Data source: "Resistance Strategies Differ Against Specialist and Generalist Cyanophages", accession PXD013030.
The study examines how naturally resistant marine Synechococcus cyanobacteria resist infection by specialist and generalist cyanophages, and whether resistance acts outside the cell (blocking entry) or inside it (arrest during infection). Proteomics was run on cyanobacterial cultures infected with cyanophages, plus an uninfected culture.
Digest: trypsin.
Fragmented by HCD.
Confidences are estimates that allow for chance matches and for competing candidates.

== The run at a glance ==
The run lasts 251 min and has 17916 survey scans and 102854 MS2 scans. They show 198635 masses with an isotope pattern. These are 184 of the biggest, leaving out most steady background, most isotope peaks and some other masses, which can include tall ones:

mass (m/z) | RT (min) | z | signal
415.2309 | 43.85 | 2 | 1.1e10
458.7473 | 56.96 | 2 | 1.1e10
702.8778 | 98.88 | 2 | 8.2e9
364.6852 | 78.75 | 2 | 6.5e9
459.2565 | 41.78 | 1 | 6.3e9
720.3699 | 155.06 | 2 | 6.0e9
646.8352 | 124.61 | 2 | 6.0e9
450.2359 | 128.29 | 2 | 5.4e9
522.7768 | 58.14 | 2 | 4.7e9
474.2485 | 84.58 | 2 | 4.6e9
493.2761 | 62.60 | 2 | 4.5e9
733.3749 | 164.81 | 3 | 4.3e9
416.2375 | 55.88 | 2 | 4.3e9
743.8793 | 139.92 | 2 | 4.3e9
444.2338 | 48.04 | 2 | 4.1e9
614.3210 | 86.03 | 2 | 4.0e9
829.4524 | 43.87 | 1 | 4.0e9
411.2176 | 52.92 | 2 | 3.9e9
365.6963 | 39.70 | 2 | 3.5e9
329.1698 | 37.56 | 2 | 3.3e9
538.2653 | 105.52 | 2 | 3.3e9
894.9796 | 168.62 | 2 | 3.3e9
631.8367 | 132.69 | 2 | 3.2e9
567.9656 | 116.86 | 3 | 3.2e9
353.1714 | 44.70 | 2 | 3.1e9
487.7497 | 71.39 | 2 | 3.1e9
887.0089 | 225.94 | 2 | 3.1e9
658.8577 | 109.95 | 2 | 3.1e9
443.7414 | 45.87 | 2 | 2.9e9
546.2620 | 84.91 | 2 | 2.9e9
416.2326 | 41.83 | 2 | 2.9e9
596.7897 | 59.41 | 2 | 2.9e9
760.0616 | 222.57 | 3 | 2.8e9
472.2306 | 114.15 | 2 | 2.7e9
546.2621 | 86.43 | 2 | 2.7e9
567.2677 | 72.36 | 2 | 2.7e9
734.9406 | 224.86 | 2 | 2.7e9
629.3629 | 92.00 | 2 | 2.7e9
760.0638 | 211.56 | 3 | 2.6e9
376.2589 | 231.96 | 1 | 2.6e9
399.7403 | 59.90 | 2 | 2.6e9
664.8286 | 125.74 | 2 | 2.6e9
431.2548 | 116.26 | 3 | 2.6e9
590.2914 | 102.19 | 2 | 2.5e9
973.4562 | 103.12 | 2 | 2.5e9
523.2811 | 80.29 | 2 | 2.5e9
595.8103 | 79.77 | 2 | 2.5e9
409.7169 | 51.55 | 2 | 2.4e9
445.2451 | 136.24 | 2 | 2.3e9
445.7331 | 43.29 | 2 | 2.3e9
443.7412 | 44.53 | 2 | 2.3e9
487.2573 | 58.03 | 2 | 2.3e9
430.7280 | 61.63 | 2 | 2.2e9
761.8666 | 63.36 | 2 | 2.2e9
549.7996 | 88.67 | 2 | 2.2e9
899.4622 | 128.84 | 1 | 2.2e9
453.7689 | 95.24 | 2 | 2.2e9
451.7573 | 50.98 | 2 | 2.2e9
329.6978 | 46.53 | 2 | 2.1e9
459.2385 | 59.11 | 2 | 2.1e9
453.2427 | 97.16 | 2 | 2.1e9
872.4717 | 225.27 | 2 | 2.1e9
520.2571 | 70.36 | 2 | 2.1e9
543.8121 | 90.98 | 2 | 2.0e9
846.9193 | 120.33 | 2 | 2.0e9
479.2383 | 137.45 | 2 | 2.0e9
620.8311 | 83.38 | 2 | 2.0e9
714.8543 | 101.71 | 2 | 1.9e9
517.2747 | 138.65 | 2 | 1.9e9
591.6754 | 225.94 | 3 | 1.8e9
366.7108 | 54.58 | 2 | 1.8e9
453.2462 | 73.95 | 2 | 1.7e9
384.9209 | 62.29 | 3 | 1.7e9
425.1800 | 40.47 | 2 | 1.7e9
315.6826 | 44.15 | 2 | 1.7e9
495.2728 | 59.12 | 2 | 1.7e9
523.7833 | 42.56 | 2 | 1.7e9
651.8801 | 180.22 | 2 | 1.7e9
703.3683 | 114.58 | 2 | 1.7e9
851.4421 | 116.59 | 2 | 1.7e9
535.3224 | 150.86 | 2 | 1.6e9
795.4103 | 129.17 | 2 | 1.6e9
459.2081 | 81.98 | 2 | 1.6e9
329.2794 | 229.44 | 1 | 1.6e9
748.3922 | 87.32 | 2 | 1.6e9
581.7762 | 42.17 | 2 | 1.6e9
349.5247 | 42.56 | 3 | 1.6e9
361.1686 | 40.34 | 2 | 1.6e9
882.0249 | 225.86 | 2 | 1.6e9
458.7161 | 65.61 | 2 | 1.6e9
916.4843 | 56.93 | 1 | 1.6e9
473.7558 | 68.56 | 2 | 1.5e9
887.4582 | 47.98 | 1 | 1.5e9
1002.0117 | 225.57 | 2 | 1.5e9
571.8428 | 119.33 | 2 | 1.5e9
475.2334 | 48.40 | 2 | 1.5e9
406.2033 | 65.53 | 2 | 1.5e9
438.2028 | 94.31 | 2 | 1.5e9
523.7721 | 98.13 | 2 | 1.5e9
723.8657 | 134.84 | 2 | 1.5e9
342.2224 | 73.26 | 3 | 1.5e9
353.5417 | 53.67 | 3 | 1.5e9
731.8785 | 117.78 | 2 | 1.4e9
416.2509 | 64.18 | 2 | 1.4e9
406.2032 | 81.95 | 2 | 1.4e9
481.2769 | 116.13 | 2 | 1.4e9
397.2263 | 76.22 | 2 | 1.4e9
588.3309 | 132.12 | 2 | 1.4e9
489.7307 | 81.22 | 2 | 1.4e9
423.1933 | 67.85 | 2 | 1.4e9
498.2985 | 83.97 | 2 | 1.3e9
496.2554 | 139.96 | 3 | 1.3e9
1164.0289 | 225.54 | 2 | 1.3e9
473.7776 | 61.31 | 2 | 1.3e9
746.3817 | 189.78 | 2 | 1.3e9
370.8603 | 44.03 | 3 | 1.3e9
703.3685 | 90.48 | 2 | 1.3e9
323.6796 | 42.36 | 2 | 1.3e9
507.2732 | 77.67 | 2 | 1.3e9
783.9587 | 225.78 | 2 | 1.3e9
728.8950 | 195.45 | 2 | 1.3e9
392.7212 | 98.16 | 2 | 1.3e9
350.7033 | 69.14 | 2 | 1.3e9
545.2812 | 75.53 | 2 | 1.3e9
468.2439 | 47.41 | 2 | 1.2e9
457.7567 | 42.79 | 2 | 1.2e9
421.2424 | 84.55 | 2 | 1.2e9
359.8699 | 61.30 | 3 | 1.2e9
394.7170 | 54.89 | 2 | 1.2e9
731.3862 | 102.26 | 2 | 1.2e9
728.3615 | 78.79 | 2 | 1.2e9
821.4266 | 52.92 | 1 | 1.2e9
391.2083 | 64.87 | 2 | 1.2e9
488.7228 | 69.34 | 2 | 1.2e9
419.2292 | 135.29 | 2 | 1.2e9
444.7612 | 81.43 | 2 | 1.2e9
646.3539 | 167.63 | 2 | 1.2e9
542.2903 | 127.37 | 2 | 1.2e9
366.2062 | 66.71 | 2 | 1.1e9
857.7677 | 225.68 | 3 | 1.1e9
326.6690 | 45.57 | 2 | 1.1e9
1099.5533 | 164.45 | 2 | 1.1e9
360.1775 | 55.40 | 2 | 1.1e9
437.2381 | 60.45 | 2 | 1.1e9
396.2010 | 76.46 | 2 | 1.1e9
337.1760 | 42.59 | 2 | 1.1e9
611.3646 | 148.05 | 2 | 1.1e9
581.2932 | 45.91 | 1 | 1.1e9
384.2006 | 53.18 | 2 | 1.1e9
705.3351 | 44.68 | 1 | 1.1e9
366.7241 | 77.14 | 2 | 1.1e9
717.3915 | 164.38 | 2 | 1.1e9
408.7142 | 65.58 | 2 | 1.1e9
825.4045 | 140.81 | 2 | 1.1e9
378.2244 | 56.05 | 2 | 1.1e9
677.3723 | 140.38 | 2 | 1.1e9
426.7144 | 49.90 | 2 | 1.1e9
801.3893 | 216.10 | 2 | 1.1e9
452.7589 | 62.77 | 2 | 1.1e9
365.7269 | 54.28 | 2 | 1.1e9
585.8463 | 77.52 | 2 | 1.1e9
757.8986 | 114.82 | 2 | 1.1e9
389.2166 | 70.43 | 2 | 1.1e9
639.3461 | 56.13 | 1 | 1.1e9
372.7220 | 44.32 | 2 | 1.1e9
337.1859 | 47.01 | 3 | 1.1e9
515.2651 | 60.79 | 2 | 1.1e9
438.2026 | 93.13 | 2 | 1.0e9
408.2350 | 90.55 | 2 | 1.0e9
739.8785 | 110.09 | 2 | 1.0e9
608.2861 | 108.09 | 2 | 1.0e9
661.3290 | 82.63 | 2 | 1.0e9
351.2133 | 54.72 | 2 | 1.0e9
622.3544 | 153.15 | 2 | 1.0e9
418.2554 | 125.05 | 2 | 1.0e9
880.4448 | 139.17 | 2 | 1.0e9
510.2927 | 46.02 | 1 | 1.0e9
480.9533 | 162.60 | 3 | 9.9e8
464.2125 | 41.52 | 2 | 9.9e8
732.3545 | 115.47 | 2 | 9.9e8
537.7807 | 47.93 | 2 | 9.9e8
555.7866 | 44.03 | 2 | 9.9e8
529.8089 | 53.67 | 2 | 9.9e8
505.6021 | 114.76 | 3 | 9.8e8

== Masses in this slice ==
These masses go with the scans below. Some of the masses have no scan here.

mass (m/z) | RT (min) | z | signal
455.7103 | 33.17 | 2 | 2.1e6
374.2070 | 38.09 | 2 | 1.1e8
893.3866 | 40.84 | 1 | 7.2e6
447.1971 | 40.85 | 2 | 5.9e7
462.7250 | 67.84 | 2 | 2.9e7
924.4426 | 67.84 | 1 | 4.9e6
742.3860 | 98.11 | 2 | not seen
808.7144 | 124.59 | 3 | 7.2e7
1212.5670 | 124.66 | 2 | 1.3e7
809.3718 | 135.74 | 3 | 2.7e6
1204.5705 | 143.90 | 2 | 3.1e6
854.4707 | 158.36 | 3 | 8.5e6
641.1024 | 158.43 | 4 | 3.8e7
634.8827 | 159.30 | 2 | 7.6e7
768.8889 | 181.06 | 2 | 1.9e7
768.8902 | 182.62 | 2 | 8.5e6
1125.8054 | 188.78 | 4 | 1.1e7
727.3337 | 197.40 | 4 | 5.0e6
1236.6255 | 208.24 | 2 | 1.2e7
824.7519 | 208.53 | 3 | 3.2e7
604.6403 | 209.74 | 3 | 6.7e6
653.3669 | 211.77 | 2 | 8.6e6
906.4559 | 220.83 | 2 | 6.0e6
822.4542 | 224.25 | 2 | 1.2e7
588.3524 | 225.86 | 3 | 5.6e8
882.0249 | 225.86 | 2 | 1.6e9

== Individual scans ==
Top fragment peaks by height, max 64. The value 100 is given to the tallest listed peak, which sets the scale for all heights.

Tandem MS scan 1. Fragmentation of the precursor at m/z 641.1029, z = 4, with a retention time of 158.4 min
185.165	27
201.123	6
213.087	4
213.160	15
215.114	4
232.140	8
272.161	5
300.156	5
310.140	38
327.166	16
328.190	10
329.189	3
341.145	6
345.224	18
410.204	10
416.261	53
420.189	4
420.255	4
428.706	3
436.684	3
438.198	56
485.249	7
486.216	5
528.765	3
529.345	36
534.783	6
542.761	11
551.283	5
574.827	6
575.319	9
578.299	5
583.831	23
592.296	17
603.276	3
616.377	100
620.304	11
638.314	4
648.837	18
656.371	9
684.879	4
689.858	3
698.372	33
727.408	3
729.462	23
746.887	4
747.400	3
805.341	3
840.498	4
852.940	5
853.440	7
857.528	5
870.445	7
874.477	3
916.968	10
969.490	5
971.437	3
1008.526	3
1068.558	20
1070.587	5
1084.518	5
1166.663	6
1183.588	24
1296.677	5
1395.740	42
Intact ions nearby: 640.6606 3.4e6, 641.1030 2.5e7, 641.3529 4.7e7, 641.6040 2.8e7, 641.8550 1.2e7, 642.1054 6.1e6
Fragment matches:
232.140: y2 +GR
345.224: y3 +I
416.261: y4 +A
529.345: y5 +L
616.377: y6 +S
729.462: y7 +L
857.528: y8 +Q
1166.663: y11 +PPD
583.831: y11++
213.160: b2 +LV
328.190: b3 +D
1084.518: b10
542.761: b10++
1183.588: b11 +V
592.296: b11++
1296.677: b12 +L
648.837: b12++
1395.740: b13 +V
698.372: b13++
852.940: b16++ +PPD
916.968: b17++ +Q
215.114: y2-NH3
840.498: y8-NH3
420.255: y8-H2O++
574.827: y11-H2O++
575.319: y11-NH3++
689.858: b13-NH3++
185.165: a2
201.123: internal LS
213.087: internal DP
272.161: internal SLA
310.140: internal PPD
341.145: internal PDQ
438.198: internal PPDQ
551.283: internal PPDQL
638.314: internal PPDQLS
853.440: b16++ 13C
Ranked matches:
#1 LVDPEGQHAHVLVPPDQLSLAIGR (prob. 0.99)

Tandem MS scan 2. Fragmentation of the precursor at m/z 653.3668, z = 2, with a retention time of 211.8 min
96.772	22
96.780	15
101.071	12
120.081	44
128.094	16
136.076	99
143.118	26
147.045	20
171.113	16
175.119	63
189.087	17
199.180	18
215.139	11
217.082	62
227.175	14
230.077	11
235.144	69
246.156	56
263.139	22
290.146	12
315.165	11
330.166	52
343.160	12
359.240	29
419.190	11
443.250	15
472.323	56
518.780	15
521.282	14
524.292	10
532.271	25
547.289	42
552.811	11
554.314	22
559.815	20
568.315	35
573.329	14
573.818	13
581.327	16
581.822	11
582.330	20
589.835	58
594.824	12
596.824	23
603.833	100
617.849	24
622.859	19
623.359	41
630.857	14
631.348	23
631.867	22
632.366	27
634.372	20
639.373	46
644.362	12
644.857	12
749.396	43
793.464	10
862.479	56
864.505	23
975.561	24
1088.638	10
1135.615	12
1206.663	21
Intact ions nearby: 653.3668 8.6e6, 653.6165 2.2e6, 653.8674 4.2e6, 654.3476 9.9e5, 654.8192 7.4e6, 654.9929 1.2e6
Fragment matches:
175.119: y1 +R
521.282: y4 +FAQ
634.372: y5 +I
749.396: y6 +D
862.479: y7 +L
975.561: y8 +I
1088.638: y9 +L
217.082: b2 +SE
330.166: b3 +L
443.250: b4 +I
189.087: a2
101.071: Q immonium
120.081: F immonium
Ranked matches:
#1 SELILDIFAQR isolated at M+1 (prob. 0.99)

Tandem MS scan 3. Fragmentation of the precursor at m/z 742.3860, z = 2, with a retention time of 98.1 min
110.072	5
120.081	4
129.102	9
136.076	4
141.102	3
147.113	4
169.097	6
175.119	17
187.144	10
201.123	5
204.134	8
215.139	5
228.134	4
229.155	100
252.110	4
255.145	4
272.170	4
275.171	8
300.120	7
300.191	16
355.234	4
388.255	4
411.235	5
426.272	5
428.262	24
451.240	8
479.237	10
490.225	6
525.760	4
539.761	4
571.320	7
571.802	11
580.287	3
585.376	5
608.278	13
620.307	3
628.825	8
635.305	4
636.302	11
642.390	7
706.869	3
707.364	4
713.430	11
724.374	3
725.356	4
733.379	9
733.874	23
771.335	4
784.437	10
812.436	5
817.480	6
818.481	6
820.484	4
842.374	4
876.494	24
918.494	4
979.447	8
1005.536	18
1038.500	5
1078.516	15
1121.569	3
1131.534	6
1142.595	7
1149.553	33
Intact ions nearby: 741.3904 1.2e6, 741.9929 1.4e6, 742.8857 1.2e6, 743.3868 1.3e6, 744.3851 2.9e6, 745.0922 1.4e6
Fragment matches:
175.119: y1 +R
428.262: y4 +PGV
642.390: y6 +TI
713.430: y7 +A
876.494: y8 +Y
1005.536: y9 +E
1142.595: y10 +H
571.802: y10++
628.825: y11++ +N
706.869: y13++ +GV
228.134: b3 +AGV
479.237: b5 +NH
608.278: b6 +E
771.335: b7 +Y
842.374: b8 +A
411.235: y4-NH3
620.307: y11-NH3++
1038.500: b10-H2O
451.240: a5
580.287: a6
733.379: parent-H2O++
733.874: parent-NH3++
110.072: H immonium
136.076: Y immonium
Ranked matches:
#1 AGVNHEYATIPGVR (prob. 0.99)

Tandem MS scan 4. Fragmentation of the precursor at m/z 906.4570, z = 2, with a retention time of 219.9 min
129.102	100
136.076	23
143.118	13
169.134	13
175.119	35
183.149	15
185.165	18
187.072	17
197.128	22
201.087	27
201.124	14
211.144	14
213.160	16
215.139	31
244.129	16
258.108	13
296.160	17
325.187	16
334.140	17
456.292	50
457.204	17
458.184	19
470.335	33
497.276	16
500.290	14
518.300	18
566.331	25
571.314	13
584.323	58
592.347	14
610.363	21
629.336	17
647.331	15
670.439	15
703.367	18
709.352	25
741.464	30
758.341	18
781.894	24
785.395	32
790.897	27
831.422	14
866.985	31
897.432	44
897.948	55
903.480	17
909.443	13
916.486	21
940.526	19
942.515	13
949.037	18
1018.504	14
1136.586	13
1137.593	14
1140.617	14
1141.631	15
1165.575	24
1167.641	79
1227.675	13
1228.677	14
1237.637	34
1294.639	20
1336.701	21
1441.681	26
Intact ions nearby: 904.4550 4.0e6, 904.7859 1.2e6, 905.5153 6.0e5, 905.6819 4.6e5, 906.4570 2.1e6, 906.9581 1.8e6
Fragment matches:
703.367: y6
903.480: y8 +TV
1018.504: y9 +D
1165.575: y10 +F
1294.639: y11 +E
1441.681: y12 +F
785.395: y13++ +K
518.300: b4
647.331: b5 +E
909.443: b7 +FD
571.314: y5-NH3
500.290: b4-H2O
629.336: b5-H2O
215.139: a2
897.948: parent-NH3++
Ranked matches:
#1 EIKFEFDTVDK(cam)LDVG (prob. 0.40)
#2 EIKFEFDTVDKLD(cam)VG (prob. 0.10)
#3 EIKFEFDTVD(cam)KLDVG (prob. 0.05)
#4 something unlisted (prob. 0.45)
The peaks do not settle the modification site.

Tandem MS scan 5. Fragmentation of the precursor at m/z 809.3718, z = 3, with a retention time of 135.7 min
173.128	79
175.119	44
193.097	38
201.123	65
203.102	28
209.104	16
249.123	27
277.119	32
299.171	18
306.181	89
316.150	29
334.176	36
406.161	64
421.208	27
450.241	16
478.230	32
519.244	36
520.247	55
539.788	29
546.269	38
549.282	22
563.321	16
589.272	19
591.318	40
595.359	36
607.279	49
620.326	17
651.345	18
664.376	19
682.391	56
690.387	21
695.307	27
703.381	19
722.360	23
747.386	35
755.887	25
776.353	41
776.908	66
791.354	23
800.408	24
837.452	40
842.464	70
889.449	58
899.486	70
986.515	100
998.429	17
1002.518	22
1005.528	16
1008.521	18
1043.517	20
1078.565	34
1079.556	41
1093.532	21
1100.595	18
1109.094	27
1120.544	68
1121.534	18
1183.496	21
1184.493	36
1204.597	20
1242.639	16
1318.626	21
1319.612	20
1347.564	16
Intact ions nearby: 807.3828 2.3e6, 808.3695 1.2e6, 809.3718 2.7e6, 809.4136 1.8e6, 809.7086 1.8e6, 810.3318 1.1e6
Fragment matches:
175.119: y1 +R
549.282: y4 +TC(cam)L
620.326: y5 +A
1183.496: y10
450.241: b4-H2O
563.321: b5-H2O
651.345: b6-NH3
Ranked matches:
#1 RPDVISP(ox)GGNAYGEEM(ox)TATC(cam)LR (prob. 0.30)
#2 something unlisted (prob. 0.70)

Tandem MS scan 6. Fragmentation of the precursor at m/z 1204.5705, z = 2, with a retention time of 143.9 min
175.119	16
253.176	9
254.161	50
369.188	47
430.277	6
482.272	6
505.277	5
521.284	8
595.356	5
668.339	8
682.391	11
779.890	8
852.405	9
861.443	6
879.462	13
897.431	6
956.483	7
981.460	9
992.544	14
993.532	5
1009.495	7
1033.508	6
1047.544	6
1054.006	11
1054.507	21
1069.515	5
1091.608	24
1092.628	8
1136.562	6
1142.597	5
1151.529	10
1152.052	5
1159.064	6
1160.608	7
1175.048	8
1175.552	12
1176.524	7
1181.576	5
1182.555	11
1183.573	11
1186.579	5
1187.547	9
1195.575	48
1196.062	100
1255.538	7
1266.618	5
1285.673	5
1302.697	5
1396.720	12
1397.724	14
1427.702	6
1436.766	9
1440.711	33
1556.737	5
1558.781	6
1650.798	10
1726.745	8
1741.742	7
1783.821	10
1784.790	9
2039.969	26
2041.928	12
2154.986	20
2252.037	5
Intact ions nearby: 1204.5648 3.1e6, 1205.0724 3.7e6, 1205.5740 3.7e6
Fragment matches: nothing assigned
Ranked matches: no reliable match

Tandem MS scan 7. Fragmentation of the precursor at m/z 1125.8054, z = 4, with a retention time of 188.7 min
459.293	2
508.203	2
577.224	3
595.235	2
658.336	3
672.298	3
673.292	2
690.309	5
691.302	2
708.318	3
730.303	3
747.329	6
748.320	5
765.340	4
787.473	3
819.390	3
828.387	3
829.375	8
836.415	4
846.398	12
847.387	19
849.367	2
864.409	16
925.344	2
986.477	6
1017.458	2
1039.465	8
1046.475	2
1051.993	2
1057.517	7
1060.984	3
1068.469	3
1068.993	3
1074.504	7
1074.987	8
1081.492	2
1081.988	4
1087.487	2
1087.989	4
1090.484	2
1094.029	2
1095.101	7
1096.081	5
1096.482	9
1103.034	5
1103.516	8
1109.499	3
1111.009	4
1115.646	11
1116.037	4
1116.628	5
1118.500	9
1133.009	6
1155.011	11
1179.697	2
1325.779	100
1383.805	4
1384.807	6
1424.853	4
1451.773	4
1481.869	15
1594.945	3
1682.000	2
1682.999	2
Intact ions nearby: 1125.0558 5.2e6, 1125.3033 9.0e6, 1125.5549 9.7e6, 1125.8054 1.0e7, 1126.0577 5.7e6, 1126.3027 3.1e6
Fragment matches: nothing assigned
Ranked matches: unknown

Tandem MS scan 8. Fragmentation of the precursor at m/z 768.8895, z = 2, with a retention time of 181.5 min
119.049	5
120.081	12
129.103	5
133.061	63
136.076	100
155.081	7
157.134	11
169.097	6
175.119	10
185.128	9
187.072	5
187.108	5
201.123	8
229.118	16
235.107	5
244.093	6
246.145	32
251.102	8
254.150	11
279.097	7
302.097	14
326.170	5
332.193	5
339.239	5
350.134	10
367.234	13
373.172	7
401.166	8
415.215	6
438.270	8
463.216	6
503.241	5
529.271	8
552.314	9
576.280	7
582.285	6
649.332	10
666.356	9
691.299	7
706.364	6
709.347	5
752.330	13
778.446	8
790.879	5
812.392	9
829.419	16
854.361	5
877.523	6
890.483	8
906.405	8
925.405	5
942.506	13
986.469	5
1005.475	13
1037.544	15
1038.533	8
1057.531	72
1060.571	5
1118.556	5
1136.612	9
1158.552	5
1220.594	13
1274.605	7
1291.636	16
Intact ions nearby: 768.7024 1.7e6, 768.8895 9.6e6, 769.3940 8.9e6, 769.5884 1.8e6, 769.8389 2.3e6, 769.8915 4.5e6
Fragment matches:
332.193: y3 +GQK
778.446: y7
877.523: y8 +V
1037.544: y9 +C(cam)
1136.612: y10 +V
187.072: b2 +GE
302.097: b3 +D
401.166: b4 +V
129.103: y1-H2O
373.172: a4
136.076: Y immonium
Ranked matches:
#1 GEDVVC(cam)VYVAIGQK (prob. 0.99)

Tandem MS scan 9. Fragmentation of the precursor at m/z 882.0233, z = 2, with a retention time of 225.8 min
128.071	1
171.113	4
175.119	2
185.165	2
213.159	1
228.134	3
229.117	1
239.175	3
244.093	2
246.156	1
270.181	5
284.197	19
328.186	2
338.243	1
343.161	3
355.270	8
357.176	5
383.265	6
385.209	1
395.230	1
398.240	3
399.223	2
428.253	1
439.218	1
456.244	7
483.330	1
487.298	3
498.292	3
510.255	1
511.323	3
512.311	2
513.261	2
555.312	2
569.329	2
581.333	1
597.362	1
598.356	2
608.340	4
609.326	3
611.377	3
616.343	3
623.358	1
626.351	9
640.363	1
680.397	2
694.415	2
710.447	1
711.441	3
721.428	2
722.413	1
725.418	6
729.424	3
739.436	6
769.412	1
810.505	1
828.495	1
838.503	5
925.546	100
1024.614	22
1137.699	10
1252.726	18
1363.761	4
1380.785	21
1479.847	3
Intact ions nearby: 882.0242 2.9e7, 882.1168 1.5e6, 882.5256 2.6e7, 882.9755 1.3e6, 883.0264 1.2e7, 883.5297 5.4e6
Fragment matches:
175.119: y1 +R
246.156: y2 +A
487.298: y4 +QI
616.343: y5 +E
729.424: y6 +L
828.495: y7 +V
925.546: y8 +P
1024.614: y9 +V
1137.699: y10 +L
1252.726: y11 +D
1380.785: y12 +Q
1479.847: y13 +V
171.113: b2 +IG
284.197: b3 +L
383.265: b4 +V
511.323: b5 +Q
626.351: b6 +D
739.436: b7 +L
838.503: b8 +V
1363.761: y12-NH3
608.340: b6-H2O
609.326: b6-NH3
721.428: b7-H2O
722.413: b7-NH3
355.270: a4
483.330: a5
598.356: a6
711.441: a7
810.505: a8
185.165: internal LV-CO
213.159: internal LV
228.134: internal VQ
229.117: internal DL
244.093: internal QD
270.181: internal GLV
328.186: internal DLV
343.161: internal VQD
357.176: internal QDL
398.240: internal GLVQ
456.244: internal LVQD
680.397: internal PVLEQI
Ranked matches:
#1 IGLVQDLVPVLEQIAR (prob. 0.99)

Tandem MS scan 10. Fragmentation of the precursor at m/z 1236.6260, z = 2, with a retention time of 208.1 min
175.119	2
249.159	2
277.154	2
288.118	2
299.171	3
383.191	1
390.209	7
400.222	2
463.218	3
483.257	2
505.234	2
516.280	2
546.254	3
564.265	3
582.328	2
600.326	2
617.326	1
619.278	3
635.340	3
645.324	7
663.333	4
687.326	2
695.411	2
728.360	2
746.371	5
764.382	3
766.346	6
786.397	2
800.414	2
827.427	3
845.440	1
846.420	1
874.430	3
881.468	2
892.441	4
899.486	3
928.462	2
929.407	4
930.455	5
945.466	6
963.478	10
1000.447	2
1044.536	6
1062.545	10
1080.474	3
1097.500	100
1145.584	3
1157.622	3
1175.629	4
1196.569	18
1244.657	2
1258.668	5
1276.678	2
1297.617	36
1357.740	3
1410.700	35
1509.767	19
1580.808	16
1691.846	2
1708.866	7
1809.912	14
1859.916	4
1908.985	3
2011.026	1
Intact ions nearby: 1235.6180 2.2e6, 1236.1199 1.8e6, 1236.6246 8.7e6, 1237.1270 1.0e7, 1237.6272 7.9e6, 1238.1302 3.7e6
Fragment matches:
175.119: y1 +R
390.209: y3 +SQ
505.234: y4 +D
619.278: y5 +N
766.346: y6 +F
929.407: y7 +Y
1000.447: y8 +A
1097.500: y9 +P
1196.569: y10 +V
1297.617: y11 +T
1410.700: y12 +I
1509.767: y13 +V
1580.808: y14 +A
1708.866: y15 +Q
1809.912: y16 +T
1908.985: y17 +V
277.154: b2 +YL
463.218: b4 +GE
564.265: b5 +T
663.333: b6 +V
764.382: b7 +T
892.441: b8 +Q
963.478: b9 +A
1062.545: b10 +V
1175.629: b11 +I
1276.678: b12 +T
1080.474: y9-NH3
1691.846: y15-NH3
846.420: y15-NH3++
546.254: b5-H2O
645.324: b6-H2O
746.371: b7-H2O
874.430: b8-H2O
945.466: b9-H2O
1044.536: b10-H2O
1157.622: b11-H2O
1258.668: b12-H2O
1357.740: b13-H2O
249.159: a2
635.340: a6
288.118: internal GET
299.171: internal QAV
Ranked matches:
#1 YLGETVTQAVITVPAYFNDSQR (prob. 0.99)

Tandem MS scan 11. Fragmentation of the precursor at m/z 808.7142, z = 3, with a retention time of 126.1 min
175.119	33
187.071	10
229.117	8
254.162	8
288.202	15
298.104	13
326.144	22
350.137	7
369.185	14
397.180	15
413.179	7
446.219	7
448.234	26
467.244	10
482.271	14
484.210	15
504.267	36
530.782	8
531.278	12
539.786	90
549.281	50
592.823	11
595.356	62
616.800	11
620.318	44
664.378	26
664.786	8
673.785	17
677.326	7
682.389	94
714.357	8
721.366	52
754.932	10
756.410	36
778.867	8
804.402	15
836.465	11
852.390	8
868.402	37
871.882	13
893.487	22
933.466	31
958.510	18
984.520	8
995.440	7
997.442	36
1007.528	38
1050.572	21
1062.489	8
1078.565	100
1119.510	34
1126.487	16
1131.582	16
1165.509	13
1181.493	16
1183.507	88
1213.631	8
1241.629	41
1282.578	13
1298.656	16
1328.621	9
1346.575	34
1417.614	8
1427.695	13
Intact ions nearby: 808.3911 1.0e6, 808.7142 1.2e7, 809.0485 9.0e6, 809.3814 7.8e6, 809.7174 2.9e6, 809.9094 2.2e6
Fragment matches: nothing assigned
Ranked matches: unidentified

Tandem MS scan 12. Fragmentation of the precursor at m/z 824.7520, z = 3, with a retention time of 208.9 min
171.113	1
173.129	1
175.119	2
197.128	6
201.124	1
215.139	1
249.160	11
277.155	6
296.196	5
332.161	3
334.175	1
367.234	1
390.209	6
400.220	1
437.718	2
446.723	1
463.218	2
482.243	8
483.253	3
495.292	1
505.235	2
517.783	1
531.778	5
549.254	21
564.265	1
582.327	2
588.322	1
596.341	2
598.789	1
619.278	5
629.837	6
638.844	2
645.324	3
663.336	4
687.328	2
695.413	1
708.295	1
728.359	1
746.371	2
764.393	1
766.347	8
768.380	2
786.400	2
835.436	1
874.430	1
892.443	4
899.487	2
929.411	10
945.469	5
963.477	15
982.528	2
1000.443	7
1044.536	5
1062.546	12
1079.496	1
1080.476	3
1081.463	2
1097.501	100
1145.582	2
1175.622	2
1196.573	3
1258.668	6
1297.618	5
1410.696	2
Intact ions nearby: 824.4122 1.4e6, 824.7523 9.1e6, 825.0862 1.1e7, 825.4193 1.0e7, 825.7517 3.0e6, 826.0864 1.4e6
The same neutral mass as scan 10, in a different charge state. Shared peaks include that scan's y5, y6, y7, y8, y9, y10, y11 and y12.
Fragment matches:
175.119: y1 +R
390.209: y3 +SQ
505.235: y4 +D
619.278: y5 +N
766.347: y6 +F
929.411: y7 +Y
1000.443: y8 +A
1097.501: y9 +P
549.254: y9++
1196.573: y10 +V
598.789: y10++
1297.618: y11 +T
1410.696: y12 +I
277.155: b2 +YL
334.175: b3 +G
463.218: b4 +E
564.265: b5 +T
663.336: b6 +V
892.443: b8 +TQ
963.477: b9 +A
1062.546: b10 +V
1175.622: b11 +I
1079.496: y9-H2O
1080.476: y9-NH3
645.324: b6-H2O
746.371: b7-H2O
874.430: b8-H2O
945.469: b9-H2O
1044.536: b10-H2O
1258.668: b12-H2O
249.160: a2
171.113: internal LG
173.129: internal TV-CO
197.128: internal VP
201.124: internal TV
215.139: internal IT
332.161: internal PAY
400.220: internal VTQA
708.295: internal PAYFND
Ranked matches:
#1 YLGETVTQAVITVPAYFNDSQR (prob. 0.99)

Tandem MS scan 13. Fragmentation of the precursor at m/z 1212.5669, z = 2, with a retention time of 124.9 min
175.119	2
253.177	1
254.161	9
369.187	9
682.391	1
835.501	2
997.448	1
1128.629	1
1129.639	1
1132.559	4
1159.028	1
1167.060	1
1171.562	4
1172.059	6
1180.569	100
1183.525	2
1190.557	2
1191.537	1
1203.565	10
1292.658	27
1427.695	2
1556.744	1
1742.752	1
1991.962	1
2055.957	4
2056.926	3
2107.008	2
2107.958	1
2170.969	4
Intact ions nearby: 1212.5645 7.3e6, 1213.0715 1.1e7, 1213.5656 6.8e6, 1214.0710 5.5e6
Fragment matches: nothing assigned
Ranked matches: no confident match

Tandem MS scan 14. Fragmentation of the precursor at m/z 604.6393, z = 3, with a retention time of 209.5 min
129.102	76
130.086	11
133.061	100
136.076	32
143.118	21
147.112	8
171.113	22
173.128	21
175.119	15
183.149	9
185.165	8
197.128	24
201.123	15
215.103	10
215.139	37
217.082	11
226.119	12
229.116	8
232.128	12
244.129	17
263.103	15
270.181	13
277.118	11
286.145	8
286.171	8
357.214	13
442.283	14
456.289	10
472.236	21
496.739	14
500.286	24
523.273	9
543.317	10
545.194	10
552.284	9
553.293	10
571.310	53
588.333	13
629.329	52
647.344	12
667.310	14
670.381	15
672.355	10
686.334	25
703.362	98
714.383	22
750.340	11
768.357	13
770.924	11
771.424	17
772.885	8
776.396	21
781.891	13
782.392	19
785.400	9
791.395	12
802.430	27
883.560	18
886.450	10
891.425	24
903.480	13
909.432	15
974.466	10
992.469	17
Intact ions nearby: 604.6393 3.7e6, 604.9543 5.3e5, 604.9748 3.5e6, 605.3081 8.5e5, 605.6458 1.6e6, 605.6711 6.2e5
Fragment matches: nothing assigned
Ranked matches: no peptide assigned

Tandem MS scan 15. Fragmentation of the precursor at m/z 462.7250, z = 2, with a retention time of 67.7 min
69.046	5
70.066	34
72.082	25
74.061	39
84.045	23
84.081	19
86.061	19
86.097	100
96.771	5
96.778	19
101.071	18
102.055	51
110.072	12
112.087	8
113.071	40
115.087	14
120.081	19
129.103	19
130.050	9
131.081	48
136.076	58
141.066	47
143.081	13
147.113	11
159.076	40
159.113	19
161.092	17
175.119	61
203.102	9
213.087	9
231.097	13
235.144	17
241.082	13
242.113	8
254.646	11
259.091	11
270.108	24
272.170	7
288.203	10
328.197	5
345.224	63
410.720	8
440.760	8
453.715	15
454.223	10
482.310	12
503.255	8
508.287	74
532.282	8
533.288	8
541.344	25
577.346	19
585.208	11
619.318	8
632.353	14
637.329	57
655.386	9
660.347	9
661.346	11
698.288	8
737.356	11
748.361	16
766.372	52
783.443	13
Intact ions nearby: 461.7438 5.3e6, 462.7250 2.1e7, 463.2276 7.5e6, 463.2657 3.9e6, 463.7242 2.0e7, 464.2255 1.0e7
Fragment matches:
175.119: y1 +R
288.203: y2 +I
345.224: y3 +G
508.287: y4 +Y
254.646: y4++
637.329: y5 +E
766.372: y6 +E
159.076: b2 +GT
328.197: y3-NH3
619.318: y5-H2O
748.361: y6-H2O
141.066: b2-H2O
270.108: b3-H2O
131.081: a2
453.715: parent-H2O++
203.102: internal TE-CO
213.087: internal TE-H2O
231.097: internal TE
241.082: internal EE-H2O
259.091: internal EE
74.061: T immonium
84.045: E-H2O immonium
86.097: L/I immonium
102.055: E immonium
112.087: R-NH3 immonium
136.076: Y immonium
Ranked matches:
#1 GTEEYGIR (prob. 0.99)

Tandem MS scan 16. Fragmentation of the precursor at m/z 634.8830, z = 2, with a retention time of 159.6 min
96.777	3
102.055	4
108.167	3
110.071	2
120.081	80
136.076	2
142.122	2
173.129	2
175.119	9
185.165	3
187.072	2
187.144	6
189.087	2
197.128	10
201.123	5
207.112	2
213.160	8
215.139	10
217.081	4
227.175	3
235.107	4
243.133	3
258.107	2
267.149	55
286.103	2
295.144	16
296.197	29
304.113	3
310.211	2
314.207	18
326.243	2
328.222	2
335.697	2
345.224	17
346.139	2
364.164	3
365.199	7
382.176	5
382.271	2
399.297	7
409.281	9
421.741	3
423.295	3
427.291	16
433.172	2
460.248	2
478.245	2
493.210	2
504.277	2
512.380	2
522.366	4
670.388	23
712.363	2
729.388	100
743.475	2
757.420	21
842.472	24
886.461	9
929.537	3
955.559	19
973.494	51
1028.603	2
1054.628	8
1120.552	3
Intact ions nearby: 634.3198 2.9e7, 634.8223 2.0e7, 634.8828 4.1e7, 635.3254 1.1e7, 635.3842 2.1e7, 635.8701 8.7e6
Fragment matches: nothing assigned
Ranked matches: no reliable match

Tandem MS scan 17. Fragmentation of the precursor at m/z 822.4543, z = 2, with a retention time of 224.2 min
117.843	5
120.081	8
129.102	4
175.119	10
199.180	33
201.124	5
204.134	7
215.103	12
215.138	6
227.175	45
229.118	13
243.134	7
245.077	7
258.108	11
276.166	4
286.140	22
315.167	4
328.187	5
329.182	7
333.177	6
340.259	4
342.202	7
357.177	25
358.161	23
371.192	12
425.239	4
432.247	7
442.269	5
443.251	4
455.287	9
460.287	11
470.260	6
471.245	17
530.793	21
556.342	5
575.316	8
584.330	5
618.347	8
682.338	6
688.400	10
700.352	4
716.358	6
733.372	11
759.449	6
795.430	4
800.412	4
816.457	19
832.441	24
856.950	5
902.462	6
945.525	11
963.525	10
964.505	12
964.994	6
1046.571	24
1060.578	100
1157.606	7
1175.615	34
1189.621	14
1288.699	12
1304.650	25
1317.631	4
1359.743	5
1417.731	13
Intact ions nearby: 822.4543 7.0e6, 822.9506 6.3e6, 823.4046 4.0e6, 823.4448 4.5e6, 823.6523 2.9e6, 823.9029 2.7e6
Fragment matches:
175.119: y1 +R
276.166: y2 +T
460.287: y4 +AL
575.316: y5 +D
688.400: y6 +L
816.457: y8 +GA
963.525: y9 +F
1060.578: y10 +P
530.793: y10++
1189.621: y11 +E
1304.650: y12 +D
1417.731: y13 +L
227.175: b2 +LL
340.259: b3 +L
455.287: b4 +D
584.330: b5 +E
199.180: a2
201.124: internal LD-CO
215.138: internal LT
229.118: internal LD
245.077: internal DE
342.202: internal LLD
357.177: internal GALD
358.161: internal LDE
371.192: internal ALDA
471.245: internal LLDE
120.081: F immonium
Ranked matches:
#1 LLLDEPFGALDALTR (prob. 0.99)

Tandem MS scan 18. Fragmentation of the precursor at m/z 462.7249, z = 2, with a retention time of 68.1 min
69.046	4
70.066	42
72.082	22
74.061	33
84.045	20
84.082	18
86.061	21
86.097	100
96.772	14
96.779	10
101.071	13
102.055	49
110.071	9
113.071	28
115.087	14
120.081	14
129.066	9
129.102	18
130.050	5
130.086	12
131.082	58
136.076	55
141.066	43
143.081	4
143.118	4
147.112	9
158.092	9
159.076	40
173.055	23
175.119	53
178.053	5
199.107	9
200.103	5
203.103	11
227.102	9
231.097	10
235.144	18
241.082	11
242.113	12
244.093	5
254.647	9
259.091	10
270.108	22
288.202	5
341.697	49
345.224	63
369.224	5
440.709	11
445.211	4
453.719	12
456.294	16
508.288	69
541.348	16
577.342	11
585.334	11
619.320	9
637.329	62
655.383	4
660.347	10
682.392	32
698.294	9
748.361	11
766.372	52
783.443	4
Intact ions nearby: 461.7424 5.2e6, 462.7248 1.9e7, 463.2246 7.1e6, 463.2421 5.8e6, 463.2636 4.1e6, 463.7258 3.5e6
Same precursor as scan 15 and at about the same time. The peaks in common include that scan's b2, y1, y2, y3, y4, y4++, y5 and y6.
Fragment matches:
175.119: y1 +R
288.202: y2 +I
345.224: y3 +G
508.288: y4 +Y
254.647: y4++
637.329: y5 +E
766.372: y6 +E
159.076: b2 +GT
158.092: y1-NH3
619.320: y5-H2O
748.361: y6-H2O
141.066: b2-H2O
270.108: b3-H2O
131.082: a2
453.719: parent-H2O++
203.103: internal TE-CO
231.097: internal TE
241.082: internal EE-H2O
259.091: internal EE
74.061: T immonium
84.045: E-H2O immonium
86.097: L/I immonium
102.055: E immonium
136.076: Y immonium
Ranked matches:
#1 GTEEYGIR (prob. 0.99)

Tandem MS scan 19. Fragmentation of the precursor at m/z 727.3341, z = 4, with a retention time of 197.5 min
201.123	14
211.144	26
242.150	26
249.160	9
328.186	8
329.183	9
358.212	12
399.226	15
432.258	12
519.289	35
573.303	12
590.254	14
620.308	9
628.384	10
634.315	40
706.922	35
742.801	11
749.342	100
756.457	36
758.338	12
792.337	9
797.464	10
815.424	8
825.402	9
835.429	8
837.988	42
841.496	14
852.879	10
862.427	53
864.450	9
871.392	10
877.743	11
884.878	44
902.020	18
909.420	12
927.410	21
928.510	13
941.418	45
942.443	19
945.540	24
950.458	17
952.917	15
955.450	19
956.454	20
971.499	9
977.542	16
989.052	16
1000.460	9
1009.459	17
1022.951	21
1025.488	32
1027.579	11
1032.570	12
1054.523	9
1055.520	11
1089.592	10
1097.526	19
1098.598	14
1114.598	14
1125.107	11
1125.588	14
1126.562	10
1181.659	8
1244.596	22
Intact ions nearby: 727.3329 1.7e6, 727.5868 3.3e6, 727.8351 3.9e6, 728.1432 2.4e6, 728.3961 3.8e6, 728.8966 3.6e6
Fragment matches: nothing assigned
Ranked matches: no peptide assigned

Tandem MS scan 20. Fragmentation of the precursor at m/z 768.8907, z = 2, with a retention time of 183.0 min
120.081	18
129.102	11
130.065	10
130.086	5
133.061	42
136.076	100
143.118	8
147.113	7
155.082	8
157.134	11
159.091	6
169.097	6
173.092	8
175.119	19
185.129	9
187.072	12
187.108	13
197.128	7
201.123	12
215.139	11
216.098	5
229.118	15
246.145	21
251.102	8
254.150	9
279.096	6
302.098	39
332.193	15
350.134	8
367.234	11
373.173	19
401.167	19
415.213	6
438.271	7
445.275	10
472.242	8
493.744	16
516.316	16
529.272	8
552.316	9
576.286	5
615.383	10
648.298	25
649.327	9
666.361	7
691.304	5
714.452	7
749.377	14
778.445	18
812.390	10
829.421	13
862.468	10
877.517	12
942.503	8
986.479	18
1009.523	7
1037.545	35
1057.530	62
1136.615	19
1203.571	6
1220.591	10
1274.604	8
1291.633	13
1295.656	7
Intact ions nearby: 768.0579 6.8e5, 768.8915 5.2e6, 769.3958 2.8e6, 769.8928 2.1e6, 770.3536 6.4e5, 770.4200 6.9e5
The same precursor as scan 8. The peaks in common include scan 8's b2, b3, b4, y3, y7, y8, y9 and y10.
Fragment matches:
147.113: y1 +K
332.193: y3 +GQ
445.275: y4 +I
516.316: y5 +A
615.383: y6 +V
778.445: y7 +Y
877.517: y8 +V
1037.545: y9 +C(cam)
1136.615: y10 +V
187.072: b2 +GE
302.098: b3 +D
401.167: b4 +V
129.102: y1-H2O
130.086: y1-NH3
373.173: a4
136.076: Y immonium
Ranked matches:
#1 GEDVVC(cam)VYVAIGQK (prob. 0.99)

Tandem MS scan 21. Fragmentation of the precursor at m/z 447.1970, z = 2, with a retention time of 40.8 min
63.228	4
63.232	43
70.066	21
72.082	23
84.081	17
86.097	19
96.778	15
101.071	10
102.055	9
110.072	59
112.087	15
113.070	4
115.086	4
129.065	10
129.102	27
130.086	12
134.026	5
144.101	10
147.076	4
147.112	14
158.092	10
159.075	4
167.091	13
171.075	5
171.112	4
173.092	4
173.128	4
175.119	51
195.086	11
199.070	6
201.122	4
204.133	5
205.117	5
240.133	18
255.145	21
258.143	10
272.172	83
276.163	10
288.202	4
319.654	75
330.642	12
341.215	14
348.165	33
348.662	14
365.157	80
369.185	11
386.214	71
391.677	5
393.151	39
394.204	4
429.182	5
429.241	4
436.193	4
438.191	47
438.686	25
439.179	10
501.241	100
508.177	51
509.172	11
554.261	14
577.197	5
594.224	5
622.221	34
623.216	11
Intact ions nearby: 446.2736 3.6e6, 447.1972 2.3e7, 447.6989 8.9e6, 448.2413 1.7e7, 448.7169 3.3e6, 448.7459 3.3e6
Fragment matches:
175.119: y1 +R
272.172: y2 +P
386.214: y3 +N
501.241: y4 +D
319.654: y5++ +H
348.165: y6++ +G
391.677: y7++ +S
199.070: b2 +(pyro)-QS
393.151: b4 +GH
508.177: b5 +D
622.221: b6 +N
158.092: y1-NH3
255.145: y2-NH3
369.185: y3-NH3
171.075: a2
365.157: a4
594.224: a6
438.191: parent-H2O++
438.686: parent-NH3++
167.091: internal GH-CO
195.086: internal GH
70.066: P immonium
101.071: Q immonium
110.072: H immonium
112.087: R-NH3 immonium
Ranked matches:
#1 (pyro)-QSGHDNPR (prob. 0.99)

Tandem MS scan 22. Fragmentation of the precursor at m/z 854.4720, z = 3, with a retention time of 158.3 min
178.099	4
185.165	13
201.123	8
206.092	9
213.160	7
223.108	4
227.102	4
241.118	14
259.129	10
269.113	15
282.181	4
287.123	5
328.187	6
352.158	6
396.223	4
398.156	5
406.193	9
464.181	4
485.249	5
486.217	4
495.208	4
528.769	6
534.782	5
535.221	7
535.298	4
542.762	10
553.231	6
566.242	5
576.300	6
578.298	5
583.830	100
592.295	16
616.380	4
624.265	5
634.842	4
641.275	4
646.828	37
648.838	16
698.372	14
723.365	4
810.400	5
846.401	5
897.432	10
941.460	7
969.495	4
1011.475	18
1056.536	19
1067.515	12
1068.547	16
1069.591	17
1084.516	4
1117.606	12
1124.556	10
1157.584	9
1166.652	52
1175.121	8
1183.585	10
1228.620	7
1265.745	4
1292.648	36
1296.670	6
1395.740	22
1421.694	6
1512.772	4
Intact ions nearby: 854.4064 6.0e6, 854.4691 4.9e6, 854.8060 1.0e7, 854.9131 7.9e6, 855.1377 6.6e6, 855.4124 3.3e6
The same neutral mass as scan 1, in a different charge state and at about the same time. Shared peaks include that scan's b11++, b12, b12++, b13, b13++, y6, y11 and y11++.
Fragment matches:
616.380: y6
1069.591: y10
535.298: y10++
1166.652: y11 +P
583.830: y11++
1117.606: y21++
1175.121: y22++ +D
213.160: b2 +LV
328.187: b3 +D
1084.516: b10
542.762: b10++
1183.585: b11 +V
592.295: b11++
1296.670: b12 +L
648.838: b12++
1395.740: b13 +V
698.372: b13++
185.165: a2
201.123: internal LS
227.102: internal PE
Ranked matches:
#1 LVDPEGQHAHVLVPPDQLSLAIGR (prob. 0.90)

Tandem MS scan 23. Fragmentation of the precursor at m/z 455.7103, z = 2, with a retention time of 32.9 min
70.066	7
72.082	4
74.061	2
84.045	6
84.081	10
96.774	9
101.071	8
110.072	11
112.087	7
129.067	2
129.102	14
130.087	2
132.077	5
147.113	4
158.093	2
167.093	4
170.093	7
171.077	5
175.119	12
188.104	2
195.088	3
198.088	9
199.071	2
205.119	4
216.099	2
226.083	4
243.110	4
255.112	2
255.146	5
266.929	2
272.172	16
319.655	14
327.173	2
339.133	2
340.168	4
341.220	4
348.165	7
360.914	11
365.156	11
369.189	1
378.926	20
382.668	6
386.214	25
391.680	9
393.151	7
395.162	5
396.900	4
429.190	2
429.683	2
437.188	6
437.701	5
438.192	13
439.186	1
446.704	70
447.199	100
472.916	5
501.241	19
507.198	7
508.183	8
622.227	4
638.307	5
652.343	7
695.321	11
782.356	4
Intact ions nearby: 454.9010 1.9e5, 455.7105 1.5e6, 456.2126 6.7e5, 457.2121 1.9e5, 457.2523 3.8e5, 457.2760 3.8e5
Against scan 21, the neutral mass is about 17.03 Da heavier. The peaks in common include that scan's y1, y2, y3, y4, y5++, y6++ and y7++. Moved by the same mass: scan 21's b2 to 216.099.
Fragment matches:
175.119: y1 +R
272.172: y2 +P
386.214: y3 +N
501.241: y4 +D
638.307: y5 +H
319.655: y5++
695.321: y6 +G
348.165: y6++
782.356: y7 +S
391.680: y7++
216.099: b2 +QS
158.093: y1-NH3
255.146: y2-NH3
369.189: y3-NH3
198.088: b2-H2O
199.071: b2-NH3
255.112: b3-H2O
393.151: b4-NH3
507.198: b5-H2O
508.183: b5-NH3
622.227: b6-NH3
101.071: a1
188.104: a2
446.704: parent-H2O++
447.199: parent-NH3++
167.093: internal GH-CO
195.088: internal GH
70.066: P immonium
84.045: Q-NH3 immonium
110.072: H immonium
112.087: R-NH3 immonium
Ranked matches:
#1 QSGHDNPR (prob. 0.99)

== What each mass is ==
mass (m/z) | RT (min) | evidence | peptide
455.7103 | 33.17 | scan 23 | QSGHDNPR
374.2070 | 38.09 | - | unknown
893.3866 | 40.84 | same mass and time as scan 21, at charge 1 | (pyro)-QSGHDNPR
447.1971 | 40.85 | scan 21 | (pyro)-QSGHDNPR
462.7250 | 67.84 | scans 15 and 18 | GTEEYGIR
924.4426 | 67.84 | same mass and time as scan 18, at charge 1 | GTEEYGIR
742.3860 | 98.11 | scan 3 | AGVNHEYATIPGVR
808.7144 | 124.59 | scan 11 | unknown
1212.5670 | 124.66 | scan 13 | unknown
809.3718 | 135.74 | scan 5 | RPDVISP(ox)GGNAYGEEM(ox)TATC(cam)LR (only a guess)
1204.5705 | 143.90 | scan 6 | unknown
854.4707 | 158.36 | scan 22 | LVDPEGQHAHVLVPPDQLSLAIGR
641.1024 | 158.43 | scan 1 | LVDPEGQHAHVLVPPDQLSLAIGR
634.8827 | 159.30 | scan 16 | unknown
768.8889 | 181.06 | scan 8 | GEDVVC(cam)VYVAIGQK
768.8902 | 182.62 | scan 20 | GEDVVC(cam)VYVAIGQK
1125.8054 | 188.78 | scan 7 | unknown
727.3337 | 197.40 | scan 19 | unknown
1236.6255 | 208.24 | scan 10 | YLGETVTQAVITVPAYFNDSQR
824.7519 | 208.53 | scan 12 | YLGETVTQAVITVPAYFNDSQR
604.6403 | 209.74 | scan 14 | unknown
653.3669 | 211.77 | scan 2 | SELILDIFAQR isolated at M+1
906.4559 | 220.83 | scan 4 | EIKFEFDTVDK(cam)LDVG (only a guess)
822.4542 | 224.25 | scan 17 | LLLDEPFGALDALTR
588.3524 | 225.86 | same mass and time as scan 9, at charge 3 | IGLVQDLVPVLEQIAR
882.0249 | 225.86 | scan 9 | IGLVQDLVPVLEQIAR